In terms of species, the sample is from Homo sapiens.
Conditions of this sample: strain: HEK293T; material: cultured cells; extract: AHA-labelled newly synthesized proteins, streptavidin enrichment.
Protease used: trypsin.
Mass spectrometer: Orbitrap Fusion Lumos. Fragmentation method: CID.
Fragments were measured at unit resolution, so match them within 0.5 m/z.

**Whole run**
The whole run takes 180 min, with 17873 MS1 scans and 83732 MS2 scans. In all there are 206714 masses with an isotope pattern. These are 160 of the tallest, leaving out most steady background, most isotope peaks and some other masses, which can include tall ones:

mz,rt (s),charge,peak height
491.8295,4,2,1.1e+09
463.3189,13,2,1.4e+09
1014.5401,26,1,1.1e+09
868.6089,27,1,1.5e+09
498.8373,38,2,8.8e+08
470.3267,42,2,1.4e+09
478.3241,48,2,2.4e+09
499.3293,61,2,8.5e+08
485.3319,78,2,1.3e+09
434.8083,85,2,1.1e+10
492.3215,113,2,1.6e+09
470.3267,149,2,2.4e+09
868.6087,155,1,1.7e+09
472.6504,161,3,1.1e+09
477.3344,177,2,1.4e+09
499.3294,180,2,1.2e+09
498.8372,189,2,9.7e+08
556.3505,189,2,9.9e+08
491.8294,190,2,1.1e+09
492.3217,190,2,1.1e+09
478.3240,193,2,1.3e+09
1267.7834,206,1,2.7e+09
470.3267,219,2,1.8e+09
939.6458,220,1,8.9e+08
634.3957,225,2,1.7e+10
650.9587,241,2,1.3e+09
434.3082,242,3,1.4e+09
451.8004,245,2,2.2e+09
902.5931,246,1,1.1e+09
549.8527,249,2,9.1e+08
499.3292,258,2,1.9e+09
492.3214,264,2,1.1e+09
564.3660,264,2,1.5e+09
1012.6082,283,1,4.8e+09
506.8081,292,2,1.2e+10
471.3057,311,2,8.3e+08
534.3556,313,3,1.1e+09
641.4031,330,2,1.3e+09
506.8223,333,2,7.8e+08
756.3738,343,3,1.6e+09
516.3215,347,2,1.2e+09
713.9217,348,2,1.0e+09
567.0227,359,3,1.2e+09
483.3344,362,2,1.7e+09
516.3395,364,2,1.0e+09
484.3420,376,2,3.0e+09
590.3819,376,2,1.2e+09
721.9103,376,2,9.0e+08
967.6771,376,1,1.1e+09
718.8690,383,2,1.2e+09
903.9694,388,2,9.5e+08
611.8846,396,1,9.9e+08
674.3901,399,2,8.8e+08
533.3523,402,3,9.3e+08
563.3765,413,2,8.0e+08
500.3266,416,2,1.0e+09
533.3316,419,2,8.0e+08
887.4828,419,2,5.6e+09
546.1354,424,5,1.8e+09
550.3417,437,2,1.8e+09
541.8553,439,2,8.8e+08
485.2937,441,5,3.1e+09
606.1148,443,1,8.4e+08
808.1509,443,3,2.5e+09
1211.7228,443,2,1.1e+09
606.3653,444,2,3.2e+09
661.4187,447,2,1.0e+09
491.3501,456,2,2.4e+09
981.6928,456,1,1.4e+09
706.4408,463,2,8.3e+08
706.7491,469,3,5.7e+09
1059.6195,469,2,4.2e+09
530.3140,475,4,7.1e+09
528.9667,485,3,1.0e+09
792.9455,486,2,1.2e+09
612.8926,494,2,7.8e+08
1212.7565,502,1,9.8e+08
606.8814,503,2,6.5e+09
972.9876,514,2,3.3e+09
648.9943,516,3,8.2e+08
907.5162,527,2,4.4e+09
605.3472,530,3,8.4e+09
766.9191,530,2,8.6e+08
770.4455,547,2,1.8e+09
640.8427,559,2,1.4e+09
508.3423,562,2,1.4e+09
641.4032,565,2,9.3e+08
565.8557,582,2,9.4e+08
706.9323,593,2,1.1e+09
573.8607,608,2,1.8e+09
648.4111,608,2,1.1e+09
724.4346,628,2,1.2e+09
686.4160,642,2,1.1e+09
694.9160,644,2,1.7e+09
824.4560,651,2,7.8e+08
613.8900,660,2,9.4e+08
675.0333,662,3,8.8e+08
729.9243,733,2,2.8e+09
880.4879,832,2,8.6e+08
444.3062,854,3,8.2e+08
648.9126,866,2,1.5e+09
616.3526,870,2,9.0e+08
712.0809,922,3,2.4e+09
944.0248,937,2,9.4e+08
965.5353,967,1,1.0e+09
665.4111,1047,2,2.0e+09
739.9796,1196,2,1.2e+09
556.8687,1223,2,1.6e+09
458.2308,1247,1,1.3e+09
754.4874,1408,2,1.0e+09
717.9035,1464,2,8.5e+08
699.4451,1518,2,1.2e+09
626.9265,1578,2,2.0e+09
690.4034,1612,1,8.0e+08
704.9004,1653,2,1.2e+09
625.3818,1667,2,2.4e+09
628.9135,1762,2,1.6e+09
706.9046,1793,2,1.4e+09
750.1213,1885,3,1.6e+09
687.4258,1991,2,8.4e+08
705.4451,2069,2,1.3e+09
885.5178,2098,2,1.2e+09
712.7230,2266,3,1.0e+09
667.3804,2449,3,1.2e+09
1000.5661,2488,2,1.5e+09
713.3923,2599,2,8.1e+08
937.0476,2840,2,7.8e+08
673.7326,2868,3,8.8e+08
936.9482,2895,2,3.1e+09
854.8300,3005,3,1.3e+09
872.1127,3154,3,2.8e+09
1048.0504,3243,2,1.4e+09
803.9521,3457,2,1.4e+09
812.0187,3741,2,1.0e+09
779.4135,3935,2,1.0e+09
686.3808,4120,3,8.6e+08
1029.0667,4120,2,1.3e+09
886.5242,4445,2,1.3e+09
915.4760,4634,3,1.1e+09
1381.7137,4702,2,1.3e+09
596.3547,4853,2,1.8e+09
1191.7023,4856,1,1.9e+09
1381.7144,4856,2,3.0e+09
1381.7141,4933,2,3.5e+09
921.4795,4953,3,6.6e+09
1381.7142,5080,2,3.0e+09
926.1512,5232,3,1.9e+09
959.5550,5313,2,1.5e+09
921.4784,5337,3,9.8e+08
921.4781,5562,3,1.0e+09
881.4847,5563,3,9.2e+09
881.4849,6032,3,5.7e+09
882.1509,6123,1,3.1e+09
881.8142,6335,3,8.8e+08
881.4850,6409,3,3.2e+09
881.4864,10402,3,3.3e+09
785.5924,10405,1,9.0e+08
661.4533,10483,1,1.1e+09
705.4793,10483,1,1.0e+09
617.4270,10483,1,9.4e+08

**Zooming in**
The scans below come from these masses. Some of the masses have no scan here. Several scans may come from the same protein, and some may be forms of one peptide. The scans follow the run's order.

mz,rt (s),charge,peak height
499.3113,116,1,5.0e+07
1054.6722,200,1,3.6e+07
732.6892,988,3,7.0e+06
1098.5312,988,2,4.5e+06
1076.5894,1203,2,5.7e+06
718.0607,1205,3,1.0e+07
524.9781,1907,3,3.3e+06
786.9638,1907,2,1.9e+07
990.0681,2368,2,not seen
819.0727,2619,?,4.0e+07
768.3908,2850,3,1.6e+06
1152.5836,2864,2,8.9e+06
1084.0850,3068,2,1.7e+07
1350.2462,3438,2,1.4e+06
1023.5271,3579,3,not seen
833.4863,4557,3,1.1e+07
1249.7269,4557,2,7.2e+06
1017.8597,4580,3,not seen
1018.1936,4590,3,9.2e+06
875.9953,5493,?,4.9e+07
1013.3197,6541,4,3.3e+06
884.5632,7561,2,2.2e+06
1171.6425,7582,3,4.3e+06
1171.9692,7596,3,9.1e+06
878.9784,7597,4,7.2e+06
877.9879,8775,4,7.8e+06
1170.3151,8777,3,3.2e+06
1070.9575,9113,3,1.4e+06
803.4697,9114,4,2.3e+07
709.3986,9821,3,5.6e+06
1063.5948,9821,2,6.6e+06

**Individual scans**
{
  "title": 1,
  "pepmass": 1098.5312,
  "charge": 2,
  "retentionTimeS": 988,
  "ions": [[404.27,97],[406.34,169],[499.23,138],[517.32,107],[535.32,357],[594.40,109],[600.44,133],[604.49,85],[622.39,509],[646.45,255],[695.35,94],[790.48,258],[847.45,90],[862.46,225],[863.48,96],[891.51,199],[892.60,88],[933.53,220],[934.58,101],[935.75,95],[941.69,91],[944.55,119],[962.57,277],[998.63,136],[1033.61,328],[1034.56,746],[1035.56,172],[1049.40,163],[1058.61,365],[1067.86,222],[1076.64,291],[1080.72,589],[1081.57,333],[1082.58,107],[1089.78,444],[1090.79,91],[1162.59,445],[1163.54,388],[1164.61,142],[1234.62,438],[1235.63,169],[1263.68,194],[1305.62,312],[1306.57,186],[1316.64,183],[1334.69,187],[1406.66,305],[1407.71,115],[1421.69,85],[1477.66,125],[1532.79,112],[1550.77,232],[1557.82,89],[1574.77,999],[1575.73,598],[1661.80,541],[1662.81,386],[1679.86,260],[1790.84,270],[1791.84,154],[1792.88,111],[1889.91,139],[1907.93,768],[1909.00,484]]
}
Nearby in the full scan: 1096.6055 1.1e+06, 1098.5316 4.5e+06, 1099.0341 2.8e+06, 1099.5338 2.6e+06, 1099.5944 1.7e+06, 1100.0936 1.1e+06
Labelled peaks:
- 404.27: y3
- 646.45: y5
- 862.46: y7
- 933.53: y8
- 1034.56: y9
- 1163.54: y10
- 1234.62: y11
- 1305.62: y12
- 1406.66: y13
- 1477.66: y14
- 1574.77: y15
- 1661.80: y16
- 1790.84: y17
- 406.34: b1
- 535.32: b2
- 622.39: b3
- 790.48: b5
- 891.51: b6
- 962.57: b7
- 1033.61: b8
- 1162.59: b9
- 1263.68: b10
- 1334.69: b11
- 1421.69: b12
- 1550.77: b13
- 1679.86: b14
- 1907.93: b16
- 499.23: y4-H2O
- 1557.82: y15-NH3
- 604.49: b3-H2O
- 944.55: b7-H2O
- 1316.64: b11-H2O
- 1532.79: b13-H2O
- 1889.91: b16-H2O
- 594.40: a3
- 517.32: y4 or b2-H2O
- 1089.78: precursor-H2O++
- 892.60: b6 M+1
- 1035.56: y9 M+1
- 1164.61: y10 M+1
- 1235.63: y11 M+1
- 1306.57: y12 M+1
- 1407.71: y13 M+1
- 1575.73: y15 M+1
- 1662.81: y16 M+1
- 1791.84: y17 M+1
- 1909.00: b16 M+1
Leading candidate: [+304.2071]-TESPATAAETASEELDNR
Reliability: very high
From: Structural maintenance of chromosomes protein 4 (SMC4, Q9NTJ3)

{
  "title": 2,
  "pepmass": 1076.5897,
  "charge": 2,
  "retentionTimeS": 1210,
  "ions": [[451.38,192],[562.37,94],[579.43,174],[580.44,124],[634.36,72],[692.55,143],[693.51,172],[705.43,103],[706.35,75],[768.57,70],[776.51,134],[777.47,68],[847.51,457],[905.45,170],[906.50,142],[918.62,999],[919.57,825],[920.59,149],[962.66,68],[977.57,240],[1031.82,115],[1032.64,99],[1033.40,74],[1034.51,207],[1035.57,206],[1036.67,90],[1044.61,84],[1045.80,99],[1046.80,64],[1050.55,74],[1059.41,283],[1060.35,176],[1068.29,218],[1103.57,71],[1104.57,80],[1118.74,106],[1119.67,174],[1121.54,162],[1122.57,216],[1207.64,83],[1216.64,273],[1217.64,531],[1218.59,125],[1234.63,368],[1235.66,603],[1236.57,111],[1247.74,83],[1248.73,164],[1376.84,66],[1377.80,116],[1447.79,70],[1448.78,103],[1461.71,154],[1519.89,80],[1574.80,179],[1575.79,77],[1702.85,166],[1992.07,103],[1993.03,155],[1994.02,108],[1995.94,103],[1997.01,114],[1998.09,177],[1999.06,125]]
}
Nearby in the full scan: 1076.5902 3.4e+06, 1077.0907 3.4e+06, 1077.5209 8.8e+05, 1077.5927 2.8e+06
Labelled peaks:
- 451.38: y1
- 579.43: y2
- 692.55: y3
- 918.62: y5
- 1031.82: y6
- 1118.74: y7
- 1247.74: y8
- 1376.84: y9
- 1447.79: y10
- 634.36: b3
- 705.43: b4
- 776.51: b5
- 905.45: b6
- 1034.51: b7
- 1121.54: b8
- 1234.63: b9
- 562.37: y2-NH3
- 1103.57: b8-H2O
- 1104.57: b8-NH3
- 1216.64: b9-H2O
- 1217.64: b9-NH3
- 777.47: b5 M+1
- 1218.59: b9-NH3 M+1
Leading candidate: [+304.2071]-NTNAAEESLPEIQK[+304.2071]
Reliability: very high
From: Structural maintenance of chromosomes protein 4 (SMC4, Q9NTJ3)

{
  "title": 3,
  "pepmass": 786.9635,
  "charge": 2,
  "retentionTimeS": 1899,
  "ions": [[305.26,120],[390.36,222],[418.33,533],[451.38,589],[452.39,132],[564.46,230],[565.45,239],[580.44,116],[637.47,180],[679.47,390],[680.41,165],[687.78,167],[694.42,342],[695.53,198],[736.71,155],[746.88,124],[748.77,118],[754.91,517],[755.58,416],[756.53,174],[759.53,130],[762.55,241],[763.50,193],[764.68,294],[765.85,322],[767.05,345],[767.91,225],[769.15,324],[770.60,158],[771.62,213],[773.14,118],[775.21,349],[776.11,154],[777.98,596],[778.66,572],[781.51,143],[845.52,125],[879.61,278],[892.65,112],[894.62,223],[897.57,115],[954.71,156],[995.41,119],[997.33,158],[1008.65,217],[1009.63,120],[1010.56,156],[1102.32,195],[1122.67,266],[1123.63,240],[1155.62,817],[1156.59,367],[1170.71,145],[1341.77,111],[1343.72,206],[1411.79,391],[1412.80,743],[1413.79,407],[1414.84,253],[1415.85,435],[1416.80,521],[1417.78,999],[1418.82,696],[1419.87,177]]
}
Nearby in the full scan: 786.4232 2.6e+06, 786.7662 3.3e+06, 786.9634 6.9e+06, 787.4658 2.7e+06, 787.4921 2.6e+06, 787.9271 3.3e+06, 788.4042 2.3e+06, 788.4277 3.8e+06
Labelled peaks:
- 451.38: y1
- 580.44: y2
- 637.47: y3
- 694.42: y4
- 781.51: y5
- 894.62: y6
- 1008.65: y7
- 1155.62: y8
- 418.33: b1
- 565.45: b2
- 679.47: b3
- 879.61: b5
- 1122.67: b8
- 390.36: a1
- 777.98: precursor-H2O++
- 452.39: y1 M+1
- 680.41: b3 M+1
- 695.53: y4 M+1
- 1009.63: y7 M+1
- 1156.59: y8 M+1
Leading candidate: [+304.2071]-IFNLSGGEK[+304.2071]
Reliability: very high
From: Structural maintenance of chromosomes protein 4 (SMC4, Q9NTJ3)

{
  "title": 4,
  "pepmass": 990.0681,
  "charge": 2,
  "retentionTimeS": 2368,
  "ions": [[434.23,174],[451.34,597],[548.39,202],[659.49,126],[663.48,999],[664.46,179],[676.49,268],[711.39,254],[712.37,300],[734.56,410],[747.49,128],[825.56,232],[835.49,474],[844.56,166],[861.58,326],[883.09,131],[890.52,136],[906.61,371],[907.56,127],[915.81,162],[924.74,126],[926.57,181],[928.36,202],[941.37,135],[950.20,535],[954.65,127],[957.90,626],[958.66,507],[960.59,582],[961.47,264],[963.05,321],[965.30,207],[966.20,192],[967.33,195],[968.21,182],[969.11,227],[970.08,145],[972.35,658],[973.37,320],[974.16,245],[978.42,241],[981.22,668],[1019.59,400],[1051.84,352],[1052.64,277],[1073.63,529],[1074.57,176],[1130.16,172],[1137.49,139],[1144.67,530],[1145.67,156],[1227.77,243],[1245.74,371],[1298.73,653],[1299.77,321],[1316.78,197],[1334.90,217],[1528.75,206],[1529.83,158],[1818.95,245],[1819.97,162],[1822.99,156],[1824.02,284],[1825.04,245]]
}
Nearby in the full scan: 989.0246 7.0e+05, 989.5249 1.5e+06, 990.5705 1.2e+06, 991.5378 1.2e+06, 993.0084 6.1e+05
Labelled peaks:
- 451.34: y1
- 663.48: y3
- 734.56: y4
- 835.49: y5
- 906.61: y6
- 1019.59: y7
- 434.23: b1
- 676.49: b3
- 747.49: b4
- 861.58: b5
- 960.59: b6
- 1073.63: b7
- 1144.67: b8
- 1245.74: b9
- 1316.78: b10
- 548.39: y2-H2O
- 844.56: b5-NH3
- 1227.77: b9-H2O
- 1298.73: b10-H2O
- 981.22: precursor-H2O++
- 664.46: y3 M+1
- 907.56: y6 M+1
- 961.47: b6 M+1
- 1074.57: b7 M+1
- 1145.67: b8 M+1
- 1299.77: b10-H2O M+1
Leading candidate: [+304.2071]-ELEANVLATAPDK[+304.2071]
Reliability: very high
From: Structural maintenance of chromosomes protein 4 (SMC4, Q9NTJ3)

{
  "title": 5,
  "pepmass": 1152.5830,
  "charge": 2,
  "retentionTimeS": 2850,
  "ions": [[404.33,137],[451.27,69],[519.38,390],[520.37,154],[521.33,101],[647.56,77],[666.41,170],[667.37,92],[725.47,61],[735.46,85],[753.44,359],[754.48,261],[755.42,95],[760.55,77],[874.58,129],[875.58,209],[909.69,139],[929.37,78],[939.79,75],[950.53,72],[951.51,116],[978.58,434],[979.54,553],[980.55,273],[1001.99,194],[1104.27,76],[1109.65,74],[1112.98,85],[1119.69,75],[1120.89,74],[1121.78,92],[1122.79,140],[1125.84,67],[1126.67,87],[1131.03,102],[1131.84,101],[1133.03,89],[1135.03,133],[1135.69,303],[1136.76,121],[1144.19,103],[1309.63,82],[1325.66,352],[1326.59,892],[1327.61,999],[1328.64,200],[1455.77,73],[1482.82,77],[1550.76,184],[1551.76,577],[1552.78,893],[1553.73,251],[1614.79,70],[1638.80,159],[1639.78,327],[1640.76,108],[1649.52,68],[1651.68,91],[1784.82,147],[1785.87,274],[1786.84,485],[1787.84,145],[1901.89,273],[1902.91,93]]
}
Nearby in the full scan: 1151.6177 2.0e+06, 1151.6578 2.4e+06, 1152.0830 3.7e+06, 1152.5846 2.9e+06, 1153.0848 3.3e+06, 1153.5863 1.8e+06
Labelled peaks:
- 521.33: y5
- 1325.66: y12
- 1551.76: y14
- 1638.80: y15
- 1785.87: y16
- 404.33: b1
- 519.38: b2
- 666.41: b3
- 753.44: b4
- 979.54: b6
- 950.53: y9-H2O
- 735.46: b4-H2O
- 725.47: a4
- 951.51: a6 or y9-NH3
- 520.37: b2 M+1
- 667.37: b3 M+1
- 980.55: b6 M+1
Leading candidate: [+304.2071]-VDFSPQ[+0.9840]PPYNYAVTASSR
Reliability: low
Competing matches: [+304.2071]-VDFSPQPPYNYAVTASSR isolated at M+1, very low; [+304.2071]-VDFSPQPPYN[+0.9840]YAVTASSR, very low
From: U3 small nucleolar RNA-associated protein 15 homolog (UTP15, Q8TED0), if the peptide is right

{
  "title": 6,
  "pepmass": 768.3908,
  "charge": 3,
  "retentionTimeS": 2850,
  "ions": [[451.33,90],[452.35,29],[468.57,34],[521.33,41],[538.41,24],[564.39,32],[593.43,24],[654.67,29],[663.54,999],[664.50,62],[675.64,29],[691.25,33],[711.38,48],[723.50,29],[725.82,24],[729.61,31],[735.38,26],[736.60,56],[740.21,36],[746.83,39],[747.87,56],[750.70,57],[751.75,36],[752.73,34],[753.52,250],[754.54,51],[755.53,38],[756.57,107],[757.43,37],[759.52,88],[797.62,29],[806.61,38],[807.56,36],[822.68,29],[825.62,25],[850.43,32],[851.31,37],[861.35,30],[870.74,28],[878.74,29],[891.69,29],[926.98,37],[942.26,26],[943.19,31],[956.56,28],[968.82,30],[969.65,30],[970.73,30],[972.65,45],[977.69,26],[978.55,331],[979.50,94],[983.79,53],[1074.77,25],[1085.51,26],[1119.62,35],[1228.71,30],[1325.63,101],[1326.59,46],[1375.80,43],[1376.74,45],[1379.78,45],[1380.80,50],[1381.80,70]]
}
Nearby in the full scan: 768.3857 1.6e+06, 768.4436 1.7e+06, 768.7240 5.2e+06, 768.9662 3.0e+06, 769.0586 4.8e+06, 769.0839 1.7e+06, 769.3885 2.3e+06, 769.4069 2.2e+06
Labelled peaks:
- 521.33: y5
- 1228.71: y11
- 1325.63: y12
- 663.54: y12++
- 753.52: b4
- 850.43: b5
- 978.55: b6
- 754.54: b4 M+1
- 979.50: b6 M+1
- 1326.59: y12 M+1
Leading candidate: [+304.2071]-VDFSPQPPYNYAVTASSR
Reliability: high
From: U3 small nucleolar RNA-associated protein 15 homolog (UTP15, Q8TED0)

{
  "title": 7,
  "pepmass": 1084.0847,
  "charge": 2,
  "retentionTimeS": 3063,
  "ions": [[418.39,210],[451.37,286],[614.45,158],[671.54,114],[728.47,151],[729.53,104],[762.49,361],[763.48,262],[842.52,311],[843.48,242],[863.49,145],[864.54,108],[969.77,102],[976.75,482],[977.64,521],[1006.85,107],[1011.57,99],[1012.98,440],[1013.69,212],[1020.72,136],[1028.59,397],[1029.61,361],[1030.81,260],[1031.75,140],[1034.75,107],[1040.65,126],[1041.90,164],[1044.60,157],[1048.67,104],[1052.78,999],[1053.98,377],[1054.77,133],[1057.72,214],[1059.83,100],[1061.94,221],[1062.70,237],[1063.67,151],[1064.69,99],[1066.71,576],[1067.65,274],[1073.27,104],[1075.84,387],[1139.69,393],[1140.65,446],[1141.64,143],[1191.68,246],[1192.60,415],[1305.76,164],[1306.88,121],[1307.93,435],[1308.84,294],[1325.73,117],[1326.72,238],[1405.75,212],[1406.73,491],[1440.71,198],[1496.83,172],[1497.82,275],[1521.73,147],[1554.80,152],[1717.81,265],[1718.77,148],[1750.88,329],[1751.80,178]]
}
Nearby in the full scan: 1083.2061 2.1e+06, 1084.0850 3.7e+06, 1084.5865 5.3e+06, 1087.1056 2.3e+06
Labelled peaks:
- 451.37: y1
- 614.45: y2
- 728.47: y3
- 842.52: y4
- 1028.59: y5
- 1191.68: y6
- 1405.75: y8
- 418.39: b1
- 762.49: b4
- 863.49: b5
- 976.75: b6
- 1139.69: b7
- 1325.73: b8
- 1011.57: y5-NH3
Leading candidate: [+304.2071]-ITQDTLYWNNYK[+304.2071]
Reliability: very high
From: U3 small nucleolar RNA-associated protein 15 homolog (UTP15, Q8TED0)

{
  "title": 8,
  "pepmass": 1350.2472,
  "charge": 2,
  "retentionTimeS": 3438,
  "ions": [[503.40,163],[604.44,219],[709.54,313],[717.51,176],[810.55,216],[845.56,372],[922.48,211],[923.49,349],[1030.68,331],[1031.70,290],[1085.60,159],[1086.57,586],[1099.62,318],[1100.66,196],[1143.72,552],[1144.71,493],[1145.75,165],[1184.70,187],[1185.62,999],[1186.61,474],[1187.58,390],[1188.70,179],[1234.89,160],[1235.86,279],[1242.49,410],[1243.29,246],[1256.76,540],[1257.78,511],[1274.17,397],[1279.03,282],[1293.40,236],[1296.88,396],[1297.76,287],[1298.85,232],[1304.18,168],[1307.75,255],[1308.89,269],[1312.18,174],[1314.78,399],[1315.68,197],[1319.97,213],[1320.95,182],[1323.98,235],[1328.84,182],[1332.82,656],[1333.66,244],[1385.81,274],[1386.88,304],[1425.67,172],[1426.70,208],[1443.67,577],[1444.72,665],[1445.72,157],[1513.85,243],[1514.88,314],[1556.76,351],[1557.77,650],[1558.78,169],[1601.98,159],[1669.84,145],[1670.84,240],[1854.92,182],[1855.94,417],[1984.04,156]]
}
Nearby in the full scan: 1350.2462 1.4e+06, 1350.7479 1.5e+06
Labelled peaks:
- 709.54: y5
- 810.55: y6
- 1099.62: y9
- 1186.61: y10
- 1314.78: y11
- 1443.67: y12
- 1556.76: y13
- 1669.84: y14
- 1854.92: y16
- 503.40: b2
- 604.44: b3
- 717.51: b4
- 845.56: b5
- 1030.68: b7
- 1143.72: b8
- 1256.76: b9
- 1385.81: b10
- 1513.85: b11
- 923.49: y7-H2O
- 1425.67: y12-H2O
- 1426.70: y12-NH3
- 1100.66: y9 M+1
- 1144.71: b8 M+1
- 1187.58: y10 M+1
- 1257.78: b9 M+1
- 1315.68: y11 M+1
Leading candidate: [+304.2071]-VVTLQGQIIEQSGTMTGGGSK[+304.2071]
Reliability: very high
From: Structural maintenance of chromosomes protein 4 (SMC4, Q9NTJ3)

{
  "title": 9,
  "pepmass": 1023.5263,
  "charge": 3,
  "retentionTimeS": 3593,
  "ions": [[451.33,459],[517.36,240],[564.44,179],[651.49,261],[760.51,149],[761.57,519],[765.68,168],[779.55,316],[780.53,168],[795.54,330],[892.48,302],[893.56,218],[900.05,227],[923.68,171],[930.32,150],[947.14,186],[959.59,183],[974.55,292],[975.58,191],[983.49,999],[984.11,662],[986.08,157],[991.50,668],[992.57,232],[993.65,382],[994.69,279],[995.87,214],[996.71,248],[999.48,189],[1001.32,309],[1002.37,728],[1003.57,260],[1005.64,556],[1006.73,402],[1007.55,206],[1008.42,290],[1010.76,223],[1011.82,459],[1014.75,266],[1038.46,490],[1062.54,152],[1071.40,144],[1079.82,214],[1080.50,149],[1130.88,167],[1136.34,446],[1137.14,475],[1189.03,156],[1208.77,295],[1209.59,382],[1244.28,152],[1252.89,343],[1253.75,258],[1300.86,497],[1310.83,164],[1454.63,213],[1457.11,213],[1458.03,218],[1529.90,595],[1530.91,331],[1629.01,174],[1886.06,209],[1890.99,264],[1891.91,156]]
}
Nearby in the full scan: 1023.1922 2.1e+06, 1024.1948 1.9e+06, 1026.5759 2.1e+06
Labelled peaks:
- 451.33: y1
- 564.44: y2
- 651.49: y3
- 779.55: y4
- 892.48: y5
- 993.65: y6
- 974.55: b6
- 1208.77: b8
- 900.05: b13++
- 1038.46: b15++
- 1209.59: b18++
- 1252.89: b19++
- 517.36: b2-NH3
- 1244.28: b19-H2O++
- 1300.86: b20-H2O++
- 780.53: y4 M+1
- 893.56: y5 M+1
- 975.58: b6 M+1
- 994.69: y6 M+1
Leading candidate: [+304.2071]-DNLAQQSFNM[+15.9949]EQ[+0.9840]ANYTIQSLK[+304.2071]
Reliability: very low
Competing matches: [+304.2071]-DNLAQQSFN[+0.9840]M[+15.9949]EQANYTIQSLK[+304.2071], very low; [+304.2071]-DNLAQQ[+0.9840]SFNM[+15.9949]EQANYTIQSLK[+304.2071], very low; [+304.2071]-DNLAQ[+0.9840]QSFNM[+15.9949]EQANYTIQSLK[+304.2071], very low
From: Charged multivesicular body protein 5 (CHMP5, Q9NZZ3), if the peptide is right

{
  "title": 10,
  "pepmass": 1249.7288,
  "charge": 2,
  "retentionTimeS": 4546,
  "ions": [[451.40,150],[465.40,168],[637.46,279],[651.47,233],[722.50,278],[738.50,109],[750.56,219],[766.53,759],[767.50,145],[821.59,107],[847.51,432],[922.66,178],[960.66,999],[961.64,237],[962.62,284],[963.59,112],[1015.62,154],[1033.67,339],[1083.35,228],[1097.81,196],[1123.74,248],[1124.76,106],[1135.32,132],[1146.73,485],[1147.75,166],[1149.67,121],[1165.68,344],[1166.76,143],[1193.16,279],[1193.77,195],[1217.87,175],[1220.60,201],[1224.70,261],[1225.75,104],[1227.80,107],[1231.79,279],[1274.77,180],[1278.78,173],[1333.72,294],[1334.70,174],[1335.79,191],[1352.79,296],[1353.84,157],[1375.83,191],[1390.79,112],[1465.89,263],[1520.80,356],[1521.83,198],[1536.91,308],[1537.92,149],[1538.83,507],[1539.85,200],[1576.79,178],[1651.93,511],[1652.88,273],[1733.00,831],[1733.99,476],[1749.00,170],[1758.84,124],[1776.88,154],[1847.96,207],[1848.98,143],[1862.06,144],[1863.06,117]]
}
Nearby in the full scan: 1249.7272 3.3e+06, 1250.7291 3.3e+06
Labelled peaks:
- 451.40: y1
- 637.46: y3
- 750.56: y4
- 960.66: y6
- 1123.74: y7
- 1224.70: y8
- 1352.79: y9
- 1465.89: y10
- 1536.91: y11
- 1733.00: y13
- 1083.35: y14++
- 1193.16: y16++
- 766.53: b4
- 962.62: b6
- 1033.67: b7
- 1146.73: b8
- 1274.77: b9
- 1375.83: b10
- 1538.83: b11
- 1749.00: b13
- 1862.06: b14
- 1335.79: y9-NH3
- 1015.62: b7-H2O
- 1520.80: b11-H2O
- 738.50: a4
- 767.50: b4 M+1
- 961.64: y6 M+1
- 963.59: b6 M+1
- 1124.76: y7 M+1
- 1147.75: b8 M+1
- 1225.75: y8 M+1
- 1353.84: y9 M+1
- 1537.92: y11 M+1
- 1539.85: b11 M+1
- 1733.99: y13 M+1
- 1863.06: b14 M+1
Leading candidate: [+42.0106]-AGYK[+304.2071]PVAIQTYPILGEK[+304.2071]
Reliability: very high
From: U3 small nucleolar RNA-associated protein 15 homolog (UTP15, Q8TED0)

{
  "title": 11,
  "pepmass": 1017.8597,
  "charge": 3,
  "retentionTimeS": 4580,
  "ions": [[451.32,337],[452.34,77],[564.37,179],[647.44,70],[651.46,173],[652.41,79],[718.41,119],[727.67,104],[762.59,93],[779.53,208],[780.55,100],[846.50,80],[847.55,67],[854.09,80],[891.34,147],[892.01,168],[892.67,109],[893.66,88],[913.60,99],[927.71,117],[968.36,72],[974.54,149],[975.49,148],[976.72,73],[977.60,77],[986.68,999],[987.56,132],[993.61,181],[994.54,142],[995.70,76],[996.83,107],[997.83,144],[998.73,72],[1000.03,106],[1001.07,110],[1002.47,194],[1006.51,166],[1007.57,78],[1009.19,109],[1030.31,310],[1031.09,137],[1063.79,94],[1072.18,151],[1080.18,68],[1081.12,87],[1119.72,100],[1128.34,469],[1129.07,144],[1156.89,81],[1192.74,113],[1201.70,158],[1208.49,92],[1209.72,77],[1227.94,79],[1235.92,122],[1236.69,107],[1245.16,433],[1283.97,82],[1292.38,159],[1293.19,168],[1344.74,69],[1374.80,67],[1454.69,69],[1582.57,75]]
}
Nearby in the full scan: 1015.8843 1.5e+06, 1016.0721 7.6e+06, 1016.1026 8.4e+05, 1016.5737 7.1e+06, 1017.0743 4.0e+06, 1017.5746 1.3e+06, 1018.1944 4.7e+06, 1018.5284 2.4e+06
Labelled peaks:
- 451.32: y1
- 564.37: y2
- 651.46: y3
- 779.53: y4
- 892.67: y5
- 993.61: y6
- 647.44: b3
- 718.41: b4
- 846.50: b5
- 974.54: b6
- 1208.49: b8
- 727.67: b10++
- 891.34: b13++
- 1030.31: b15++
- 913.60: y13-H2O++
- 1128.34: b17-H2O++
- 1292.38: b20-H2O++
- 452.34: y1 M+1
- 652.41: y3 M+1
- 780.55: y4 M+1
- 994.54: y6 M+1
Leading candidate: [+304.2071]-DNLAQQSFNMEQANYTIQSLK[+304.2071]
Reliability: very high
From: Charged multivesicular body protein 5 (CHMP5, Q9NZZ3)

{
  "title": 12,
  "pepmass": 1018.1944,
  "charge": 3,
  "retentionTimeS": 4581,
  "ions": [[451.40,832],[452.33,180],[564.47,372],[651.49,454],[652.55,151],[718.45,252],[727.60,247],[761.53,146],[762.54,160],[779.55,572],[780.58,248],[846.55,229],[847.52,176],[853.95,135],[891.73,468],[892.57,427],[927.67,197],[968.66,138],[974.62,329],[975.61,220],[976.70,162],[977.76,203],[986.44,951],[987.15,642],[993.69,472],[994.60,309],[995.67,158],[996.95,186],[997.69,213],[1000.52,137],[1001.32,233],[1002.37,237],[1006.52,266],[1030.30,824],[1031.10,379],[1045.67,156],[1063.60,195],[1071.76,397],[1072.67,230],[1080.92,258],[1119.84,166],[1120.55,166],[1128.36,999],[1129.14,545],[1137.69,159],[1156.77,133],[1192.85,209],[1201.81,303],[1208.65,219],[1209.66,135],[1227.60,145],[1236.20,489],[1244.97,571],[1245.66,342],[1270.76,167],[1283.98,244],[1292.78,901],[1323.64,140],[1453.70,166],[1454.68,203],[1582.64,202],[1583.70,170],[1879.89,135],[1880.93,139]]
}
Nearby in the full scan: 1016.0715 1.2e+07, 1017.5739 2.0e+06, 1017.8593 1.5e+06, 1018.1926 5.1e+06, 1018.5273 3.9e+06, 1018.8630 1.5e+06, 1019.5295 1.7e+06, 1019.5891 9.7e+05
Labelled peaks:
- 451.40: y1
- 564.47: y2
- 651.49: y3
- 779.55: y4
- 993.69: y6
- 1156.77: y7
- 1270.76: y8
- 996.95: y14++
- 718.45: b4
- 846.55: b5
- 974.62: b6
- 1208.65: b8
- 1323.64: b9
- 1454.68: b10
- 891.73: b13++
- 1030.30: b15++
- 1080.92: b16++
- 1137.69: b17++
- 1201.81: b18++
- 1244.97: b19++
- 761.53: y4-H2O
- 762.54: y4-NH3
- 1879.89: b14-NH3
- 1192.85: b18-H2O++
- 1236.20: b19-H2O++
- 1292.78: b20-H2O++
- 452.33: y1 M+1
- 652.55: y3 M+1
- 780.58: y4 M+1
- 975.61: b6 M+1
- 994.60: y6 M+1
- 1209.66: b8 M+1
- 1880.93: b14-NH3 M+1
Leading candidate: [+304.2071]-DNLAQQSFN[+0.9840]MEQANYTIQSLK[+304.2071]
Reliability: low
Competing matches: [+304.2071]-DNLAQ[+0.9840]QSFNMEQANYTIQSLK[+304.2071], very low; [+304.2071]-DNLAQQ[+0.9840]SFNMEQANYTIQSLK[+304.2071], very low; [+304.2071]-DNLAQQSFNMEQ[+0.9840]ANYTIQSLK[+304.2071], very low
From: Charged multivesicular body protein 5 (CHMP5, Q9NZZ3)

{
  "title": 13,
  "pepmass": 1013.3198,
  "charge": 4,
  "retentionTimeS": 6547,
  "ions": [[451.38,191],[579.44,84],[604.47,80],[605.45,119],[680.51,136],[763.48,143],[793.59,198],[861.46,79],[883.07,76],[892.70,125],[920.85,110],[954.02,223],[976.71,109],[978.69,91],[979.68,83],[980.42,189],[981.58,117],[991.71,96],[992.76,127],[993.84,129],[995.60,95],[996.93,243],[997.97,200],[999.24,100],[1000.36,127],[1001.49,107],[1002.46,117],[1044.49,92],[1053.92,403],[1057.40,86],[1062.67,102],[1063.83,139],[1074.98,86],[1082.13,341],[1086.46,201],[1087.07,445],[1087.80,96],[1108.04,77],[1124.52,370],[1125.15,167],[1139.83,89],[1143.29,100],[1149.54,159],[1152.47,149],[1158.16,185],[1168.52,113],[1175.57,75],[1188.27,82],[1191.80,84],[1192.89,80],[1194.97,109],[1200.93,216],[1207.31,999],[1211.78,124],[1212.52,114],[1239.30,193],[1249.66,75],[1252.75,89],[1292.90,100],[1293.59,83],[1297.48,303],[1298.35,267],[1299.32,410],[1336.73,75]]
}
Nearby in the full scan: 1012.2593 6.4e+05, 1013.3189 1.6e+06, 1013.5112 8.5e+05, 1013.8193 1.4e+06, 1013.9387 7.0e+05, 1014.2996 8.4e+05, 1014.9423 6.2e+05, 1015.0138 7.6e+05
Labelled peaks: no assignments
Leading candidate: unassigned

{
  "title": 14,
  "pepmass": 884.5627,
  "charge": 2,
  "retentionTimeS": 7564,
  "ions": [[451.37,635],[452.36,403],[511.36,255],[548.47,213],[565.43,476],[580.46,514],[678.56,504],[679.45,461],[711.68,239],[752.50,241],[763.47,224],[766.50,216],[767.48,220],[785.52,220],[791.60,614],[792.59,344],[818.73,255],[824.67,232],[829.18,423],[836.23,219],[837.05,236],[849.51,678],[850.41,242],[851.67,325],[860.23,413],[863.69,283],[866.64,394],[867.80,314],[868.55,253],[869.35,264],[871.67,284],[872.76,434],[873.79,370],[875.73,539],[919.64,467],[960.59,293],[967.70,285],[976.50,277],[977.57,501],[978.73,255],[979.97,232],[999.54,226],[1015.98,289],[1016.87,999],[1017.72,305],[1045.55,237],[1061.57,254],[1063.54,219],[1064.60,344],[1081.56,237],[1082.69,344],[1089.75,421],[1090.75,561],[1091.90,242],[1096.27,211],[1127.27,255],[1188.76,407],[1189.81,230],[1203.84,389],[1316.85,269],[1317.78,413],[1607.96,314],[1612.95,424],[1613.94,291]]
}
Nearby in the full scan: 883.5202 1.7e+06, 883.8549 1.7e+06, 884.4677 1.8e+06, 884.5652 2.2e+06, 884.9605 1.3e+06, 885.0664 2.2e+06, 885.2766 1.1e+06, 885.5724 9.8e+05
Labelled peaks:
- 451.37: y1
- 580.46: y2
- 792.59: y4
- 849.51: y5
- 977.57: y6
- 1090.75: y7
- 1203.84: y8
- 1316.85: y9
- 565.43: b2
- 678.56: b3
- 791.60: b4
- 919.64: b5
- 1089.75: b7
- 1188.76: b8
- 1317.78: b9
- 960.59: y6-NH3
- 875.73: precursor-H2O++
- 850.41: y5 M+1
- 978.73: y6 M+1
- 1091.90: y7 M+1
- 1189.81: b8 M+1
Leading candidate: [+304.2071]-FLLLQGLVEK[+304.2071]
Reliability: very high
From: U3 small nucleolar RNA-associated protein 15 homolog (UTP15, Q8TED0)

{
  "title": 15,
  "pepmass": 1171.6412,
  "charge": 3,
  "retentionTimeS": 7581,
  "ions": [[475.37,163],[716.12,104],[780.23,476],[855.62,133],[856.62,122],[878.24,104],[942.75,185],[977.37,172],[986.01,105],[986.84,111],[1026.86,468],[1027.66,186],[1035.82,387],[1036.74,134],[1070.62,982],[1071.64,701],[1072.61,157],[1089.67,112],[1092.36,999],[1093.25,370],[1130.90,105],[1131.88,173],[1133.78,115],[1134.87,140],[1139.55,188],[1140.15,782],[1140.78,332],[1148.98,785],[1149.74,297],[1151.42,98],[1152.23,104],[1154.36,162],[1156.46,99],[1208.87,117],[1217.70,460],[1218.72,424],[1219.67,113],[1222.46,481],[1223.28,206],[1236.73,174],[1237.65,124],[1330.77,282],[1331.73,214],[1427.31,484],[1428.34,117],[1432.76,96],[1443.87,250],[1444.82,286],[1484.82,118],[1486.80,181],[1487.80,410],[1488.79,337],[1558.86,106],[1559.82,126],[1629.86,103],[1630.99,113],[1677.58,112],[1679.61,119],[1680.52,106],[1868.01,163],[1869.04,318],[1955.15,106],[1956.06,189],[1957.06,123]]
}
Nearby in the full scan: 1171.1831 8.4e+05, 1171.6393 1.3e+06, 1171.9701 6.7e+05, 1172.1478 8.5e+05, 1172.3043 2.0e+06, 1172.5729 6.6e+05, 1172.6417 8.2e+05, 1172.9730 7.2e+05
Labelled peaks:
- 1070.62: y12
- 1217.70: y13
- 1330.77: y14
- 1443.87: y15
- 1629.86: y17
- 1955.15: y20
- 1236.73: b9
- 716.12: b11++
- 1558.86: b12
- 780.23: b12++
- 878.24: b14++
- 942.75: b15++
- 986.01: b16++
- 1035.82: b17++
- 1092.36: b18++
- 1148.98: b19++
- 1222.46: b20++
- 475.37: b2-H2O
- 1089.67: b8-H2O
- 1139.55: y23++ or b19-H2O++
- 1071.64: y12 M+1
- 1218.72: y13 M+1
- 1237.65: b9 M+1
- 1331.73: y14 M+1
- 1559.82: b12 M+1
- 1630.99: y17 M+1
Leading candidate: [+304.2071]-TSESVLSVEHGQPVESVLLFPSGGLLVSAGGR
Reliability: high
From: U3 small nucleolar RNA-associated protein 15 homolog (UTP15, Q8TED0)

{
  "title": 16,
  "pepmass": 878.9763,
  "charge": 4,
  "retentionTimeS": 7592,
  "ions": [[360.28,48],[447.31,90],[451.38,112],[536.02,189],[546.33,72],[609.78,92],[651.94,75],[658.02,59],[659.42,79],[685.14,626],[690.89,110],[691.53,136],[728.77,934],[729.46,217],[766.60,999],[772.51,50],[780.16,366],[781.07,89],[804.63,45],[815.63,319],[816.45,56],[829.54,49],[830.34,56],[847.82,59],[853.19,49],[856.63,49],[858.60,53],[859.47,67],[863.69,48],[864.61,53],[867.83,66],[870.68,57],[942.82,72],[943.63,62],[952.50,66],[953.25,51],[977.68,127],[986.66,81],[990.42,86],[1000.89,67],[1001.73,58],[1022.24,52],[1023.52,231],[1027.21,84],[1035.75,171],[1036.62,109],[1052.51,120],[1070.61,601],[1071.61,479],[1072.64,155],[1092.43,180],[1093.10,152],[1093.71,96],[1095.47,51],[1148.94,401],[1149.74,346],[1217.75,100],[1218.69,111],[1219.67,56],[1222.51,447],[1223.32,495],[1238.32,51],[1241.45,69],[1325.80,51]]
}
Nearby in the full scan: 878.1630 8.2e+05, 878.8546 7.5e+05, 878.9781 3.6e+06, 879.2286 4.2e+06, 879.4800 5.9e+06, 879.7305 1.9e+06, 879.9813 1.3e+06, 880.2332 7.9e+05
The same neutral mass as scan 15, in a different charge state and at about the same time. The peaks in common include that scan's b12++, b17++, b18++, b19++, b20++, y12 and y13.
Labelled peaks:
- 360.28: y4
- 447.31: y5
- 546.33: y6
- 659.42: y7
- 772.51: y8
- 829.54: y9
- 1070.61: y12
- 536.02: y12++
- 1217.75: y13
- 815.63: y17++
- 780.16: b12++
- 1035.75: b17++
- 1092.43: b18++
- 1148.94: b19++
- 1222.51: b20++
- 1052.51: y12-H2O
- 990.42: b7-H2O
- 1218.69: b9-H2O
- 1071.61: y12 M+1
- 1219.67: b9-H2O M+1
Leading candidate: [+304.2071]-TSESVLSVEHGQPVESVLLFPSGGLLVSAGGR
Reliability: high
From: U3 small nucleolar RNA-associated protein 15 homolog (UTP15, Q8TED0)

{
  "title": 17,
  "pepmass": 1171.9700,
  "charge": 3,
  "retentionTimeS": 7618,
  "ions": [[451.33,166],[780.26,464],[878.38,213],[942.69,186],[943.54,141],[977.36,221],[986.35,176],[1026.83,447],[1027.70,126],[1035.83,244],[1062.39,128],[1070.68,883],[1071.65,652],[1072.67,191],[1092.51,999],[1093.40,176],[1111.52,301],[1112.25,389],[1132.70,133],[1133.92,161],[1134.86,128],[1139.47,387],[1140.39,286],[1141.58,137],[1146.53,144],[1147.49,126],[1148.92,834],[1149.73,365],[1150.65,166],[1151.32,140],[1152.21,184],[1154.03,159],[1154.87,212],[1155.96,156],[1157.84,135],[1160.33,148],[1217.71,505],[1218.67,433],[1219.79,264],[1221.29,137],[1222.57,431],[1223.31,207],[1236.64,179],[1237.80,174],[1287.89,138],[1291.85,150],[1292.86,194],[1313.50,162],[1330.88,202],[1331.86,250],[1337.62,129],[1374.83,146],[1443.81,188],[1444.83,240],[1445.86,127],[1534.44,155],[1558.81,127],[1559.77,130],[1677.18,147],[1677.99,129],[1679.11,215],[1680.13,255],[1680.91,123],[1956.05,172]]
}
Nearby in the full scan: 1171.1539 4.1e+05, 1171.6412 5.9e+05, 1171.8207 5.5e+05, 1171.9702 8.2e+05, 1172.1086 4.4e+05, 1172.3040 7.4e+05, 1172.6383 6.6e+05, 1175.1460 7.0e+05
Compared with scan 15, this peptide measures about 0.99 Da heavier. The peaks in common include scan 15's b14++, b18++, b19++, b20++, y12, y13, y14 and y15.
Labelled peaks:
- 1070.68: y12
- 1217.71: y13
- 1330.88: y14
- 1443.81: y15
- 1139.47: y23++
- 1236.64: b9
- 878.38: b14++
- 1092.51: b18++
- 1148.92: b19++
- 1222.57: b20++
- 1534.44: b27++
- 1062.39: y22-H2O++
- 1071.65: y12 M+1
- 1218.67: y13 M+1
- 1237.80: b9 M+1
Leading candidate: [+304.2071]-TSESVLSVEHGQ[+0.9840]PVESVLLFPSGGLLVSAGGR
Reliability: moderate
Competing matches: [+304.2071]-TSESVLSVEHGQPVESVLLFPSGGLLVSAGGR isolated at M+1, very low
From: U3 small nucleolar RNA-associated protein 15 homolog (UTP15, Q8TED0)

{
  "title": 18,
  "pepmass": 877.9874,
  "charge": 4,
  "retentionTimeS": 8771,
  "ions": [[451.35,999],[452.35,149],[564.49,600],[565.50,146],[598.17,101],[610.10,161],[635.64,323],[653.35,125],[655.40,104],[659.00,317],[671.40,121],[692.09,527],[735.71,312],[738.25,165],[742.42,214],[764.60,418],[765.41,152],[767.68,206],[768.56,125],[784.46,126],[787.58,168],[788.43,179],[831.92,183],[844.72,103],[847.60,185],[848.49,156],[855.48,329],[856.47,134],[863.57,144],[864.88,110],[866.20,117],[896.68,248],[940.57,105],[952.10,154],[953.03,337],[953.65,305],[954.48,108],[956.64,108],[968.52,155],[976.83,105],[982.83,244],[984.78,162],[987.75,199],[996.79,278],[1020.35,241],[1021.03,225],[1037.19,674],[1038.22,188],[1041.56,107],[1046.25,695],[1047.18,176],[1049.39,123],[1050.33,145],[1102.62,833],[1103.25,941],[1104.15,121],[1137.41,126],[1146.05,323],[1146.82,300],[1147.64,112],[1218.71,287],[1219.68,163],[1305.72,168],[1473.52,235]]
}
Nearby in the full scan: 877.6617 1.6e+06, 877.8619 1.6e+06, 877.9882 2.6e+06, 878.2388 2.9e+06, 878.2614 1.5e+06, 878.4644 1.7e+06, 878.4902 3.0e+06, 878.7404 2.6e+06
Labelled peaks:
- 451.35: y1
- 564.49: y2
- 635.64: y3
- 764.60: y4
- 1218.71: y8
- 610.10: y8++
- 1305.72: y9
- 767.68: b11++
- 831.92: b12++
- 896.68: b13++
- 953.03: b14++
- 996.79: b15++
- 1046.25: b16++
- 1102.62: b17++
- 1146.05: b18++
- 1473.52: b24++
- 987.75: b15-H2O++
- 1037.19: b16-H2O++
- 1137.41: b18-H2O++
- 452.35: y1 M+1
- 565.50: y2 M+1
- 765.41: y4 M+1
- 1219.68: y8 M+1
Leading candidate: [+304.2071]-ISLHPIEDNPIEEISVLSPEDLEAIK[+304.2071]
Reliability: high
From: Structural maintenance of chromosomes protein 4 (SMC4, Q9NTJ3)

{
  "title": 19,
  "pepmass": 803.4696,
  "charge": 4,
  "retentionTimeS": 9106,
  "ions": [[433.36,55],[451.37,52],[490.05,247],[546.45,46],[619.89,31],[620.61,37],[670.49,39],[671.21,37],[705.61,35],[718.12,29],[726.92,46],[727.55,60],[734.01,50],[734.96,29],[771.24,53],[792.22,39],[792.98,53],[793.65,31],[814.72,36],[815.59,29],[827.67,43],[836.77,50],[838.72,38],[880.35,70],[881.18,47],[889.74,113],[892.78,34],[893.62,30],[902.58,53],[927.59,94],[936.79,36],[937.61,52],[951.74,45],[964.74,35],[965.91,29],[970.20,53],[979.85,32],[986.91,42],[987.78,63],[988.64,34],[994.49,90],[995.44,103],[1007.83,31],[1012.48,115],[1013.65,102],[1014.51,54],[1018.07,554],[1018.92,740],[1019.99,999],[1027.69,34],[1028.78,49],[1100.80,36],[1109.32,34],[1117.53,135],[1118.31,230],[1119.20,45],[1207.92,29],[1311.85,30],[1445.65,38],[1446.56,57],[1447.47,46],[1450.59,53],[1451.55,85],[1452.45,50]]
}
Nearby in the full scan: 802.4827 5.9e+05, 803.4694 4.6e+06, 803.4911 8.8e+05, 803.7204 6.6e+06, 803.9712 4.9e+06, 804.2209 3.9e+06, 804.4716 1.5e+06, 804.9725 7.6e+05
Labelled peaks:
- 1012.48: y5
- 705.61: y9++
- 1117.53: y16++
- 433.36: b1
- 546.45: b2
- 490.05: b3++
- 994.49: y5-H2O
- 995.44: y5-NH3
- 927.59: y13-H2O++
Leading candidate: [+304.2071]-QIK[+304.2071]PYTLMSMVANLLYEK[+304.2071]R
Reliability: very high
From: Proteasome subunit beta type-3 (PSMB3, P49720)

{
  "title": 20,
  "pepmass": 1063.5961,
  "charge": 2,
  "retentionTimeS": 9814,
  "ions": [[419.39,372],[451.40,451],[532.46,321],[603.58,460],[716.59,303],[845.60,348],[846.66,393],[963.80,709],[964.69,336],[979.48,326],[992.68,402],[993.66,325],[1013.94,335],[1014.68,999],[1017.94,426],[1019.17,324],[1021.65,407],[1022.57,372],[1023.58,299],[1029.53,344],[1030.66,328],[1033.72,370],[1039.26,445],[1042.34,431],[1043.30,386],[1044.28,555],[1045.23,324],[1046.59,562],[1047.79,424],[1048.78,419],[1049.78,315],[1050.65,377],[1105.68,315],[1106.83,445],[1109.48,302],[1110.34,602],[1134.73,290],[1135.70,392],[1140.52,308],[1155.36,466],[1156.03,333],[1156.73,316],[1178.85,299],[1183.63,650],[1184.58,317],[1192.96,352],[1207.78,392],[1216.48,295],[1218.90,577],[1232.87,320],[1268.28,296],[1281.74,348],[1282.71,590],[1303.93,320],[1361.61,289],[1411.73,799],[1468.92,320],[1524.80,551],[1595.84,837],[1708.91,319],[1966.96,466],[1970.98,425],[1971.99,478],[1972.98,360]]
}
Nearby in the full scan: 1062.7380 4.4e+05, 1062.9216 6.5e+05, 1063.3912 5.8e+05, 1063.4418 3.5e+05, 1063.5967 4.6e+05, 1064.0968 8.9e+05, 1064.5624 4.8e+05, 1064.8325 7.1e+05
Labelled peaks:
- 1021.65: y8
- 1134.73: y9
- 1281.74: y10
- 419.39: b1
- 532.46: b2
- 603.58: b3
- 716.59: b4
- 845.60: b5
- 992.68: b6
- 1105.68: b7
- 1178.85: a8
- 993.66: b6 M+1
Leading candidate: [+304.2071]-NIAIEFLTLENEIFR
Reliability: high
From: Structural maintenance of chromosomes protein 4 (SMC4, Q9NTJ3)

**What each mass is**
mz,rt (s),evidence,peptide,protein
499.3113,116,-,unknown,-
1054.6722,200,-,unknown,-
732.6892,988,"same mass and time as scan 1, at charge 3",[+304.2071]-TESPATAAETASEELDNR,SMC4
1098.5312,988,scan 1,[+304.2071]-TESPATAAETASEELDNR,SMC4
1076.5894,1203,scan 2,[+304.2071]-NTNAAEESLPEIQK[+304.2071],SMC4
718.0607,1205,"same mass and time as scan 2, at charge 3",[+304.2071]-NTNAAEESLPEIQK[+304.2071],SMC4
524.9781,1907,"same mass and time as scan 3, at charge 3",[+304.2071]-IFNLSGGEK[+304.2071],SMC4
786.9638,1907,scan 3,[+304.2071]-IFNLSGGEK[+304.2071],SMC4
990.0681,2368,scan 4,[+304.2071]-ELEANVLATAPDK[+304.2071],SMC4
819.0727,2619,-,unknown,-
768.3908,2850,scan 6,[+304.2071]-VDFSPQPPYNYAVTASSR,UTP15
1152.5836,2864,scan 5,[+304.2071]-VDFSPQ[+0.9840]PPYNYAVTASSR (only a guess),"UTP15, if the peptide is right"
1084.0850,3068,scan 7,[+304.2071]-ITQDTLYWNNYK[+304.2071],UTP15
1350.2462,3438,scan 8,[+304.2071]-VVTLQGQIIEQSGTMTGGGSK[+304.2071],SMC4
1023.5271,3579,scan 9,[+304.2071]-DNLAQQSFNM[+15.9949]EQ[+0.9840]ANYTIQSLK[+304.2071] (only a guess),"CHMP5, if the peptide is right"
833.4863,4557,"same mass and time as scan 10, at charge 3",[+42.0106]-AGYK[+304.2071]PVAIQTYPILGEK[+304.2071],UTP15
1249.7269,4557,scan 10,[+42.0106]-AGYK[+304.2071]PVAIQTYPILGEK[+304.2071],UTP15
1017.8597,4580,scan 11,[+304.2071]-DNLAQQSFNMEQANYTIQSLK[+304.2071],CHMP5
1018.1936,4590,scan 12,[+304.2071]-DNLAQQSFN[+0.9840]MEQANYTIQSLK[+304.2071] (site uncertain),CHMP5
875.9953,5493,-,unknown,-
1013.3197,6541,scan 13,unknown,-
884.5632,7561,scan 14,[+304.2071]-FLLLQGLVEK[+304.2071],UTP15
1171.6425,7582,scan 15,[+304.2071]-TSESVLSVEHGQPVESVLLFPSGGLLVSAGGR,UTP15
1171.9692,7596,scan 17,[+304.2071]-TSESVLSVEHGQ[+0.9840]PVESVLLFPSGGLLVSAGGR (uncertain),UTP15
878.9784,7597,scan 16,[+304.2071]-TSESVLSVEHGQPVESVLLFPSGGLLVSAGGR,UTP15
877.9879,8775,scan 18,[+304.2071]-ISLHPIEDNPIEEISVLSPEDLEAIK[+304.2071],SMC4
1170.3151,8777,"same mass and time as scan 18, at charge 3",[+304.2071]-ISLHPIEDNPIEEISVLSPEDLEAIK[+304.2071],SMC4
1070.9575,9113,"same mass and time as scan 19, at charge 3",[+304.2071]-QIK[+304.2071]PYTLMSMVANLLYEK[+304.2071]R,PSMB3
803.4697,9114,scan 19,[+304.2071]-QIK[+304.2071]PYTLMSMVANLLYEK[+304.2071]R,PSMB3
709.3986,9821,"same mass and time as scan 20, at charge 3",[+304.2071]-NIAIEFLTLENEIFR,SMC4
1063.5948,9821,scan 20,[+304.2071]-NIAIEFLTLENEIFR,SMC4

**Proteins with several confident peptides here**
- Scans 1, 2, 3, 4, 8, 18 and 20: 7 peptides of Structural maintenance of chromosomes protein 4 (SMC4, Q9NTJ3). These scans cover residues 39-56, 303-317, 737-757, 841-853, 975-988, 1042-1067 and 1188-1196 of its 1288 residues.
- Scans 6, 7, 10, 14, 15, 16 and 17: 5 peptides of U3 small nucleolar RNA-associated protein 15 homolog (UTP15, Q8TED0). These scans cover residues 2-30, 44-61, 196-227 and 463-472 of its 518 residues. Scan 5 may belong here too.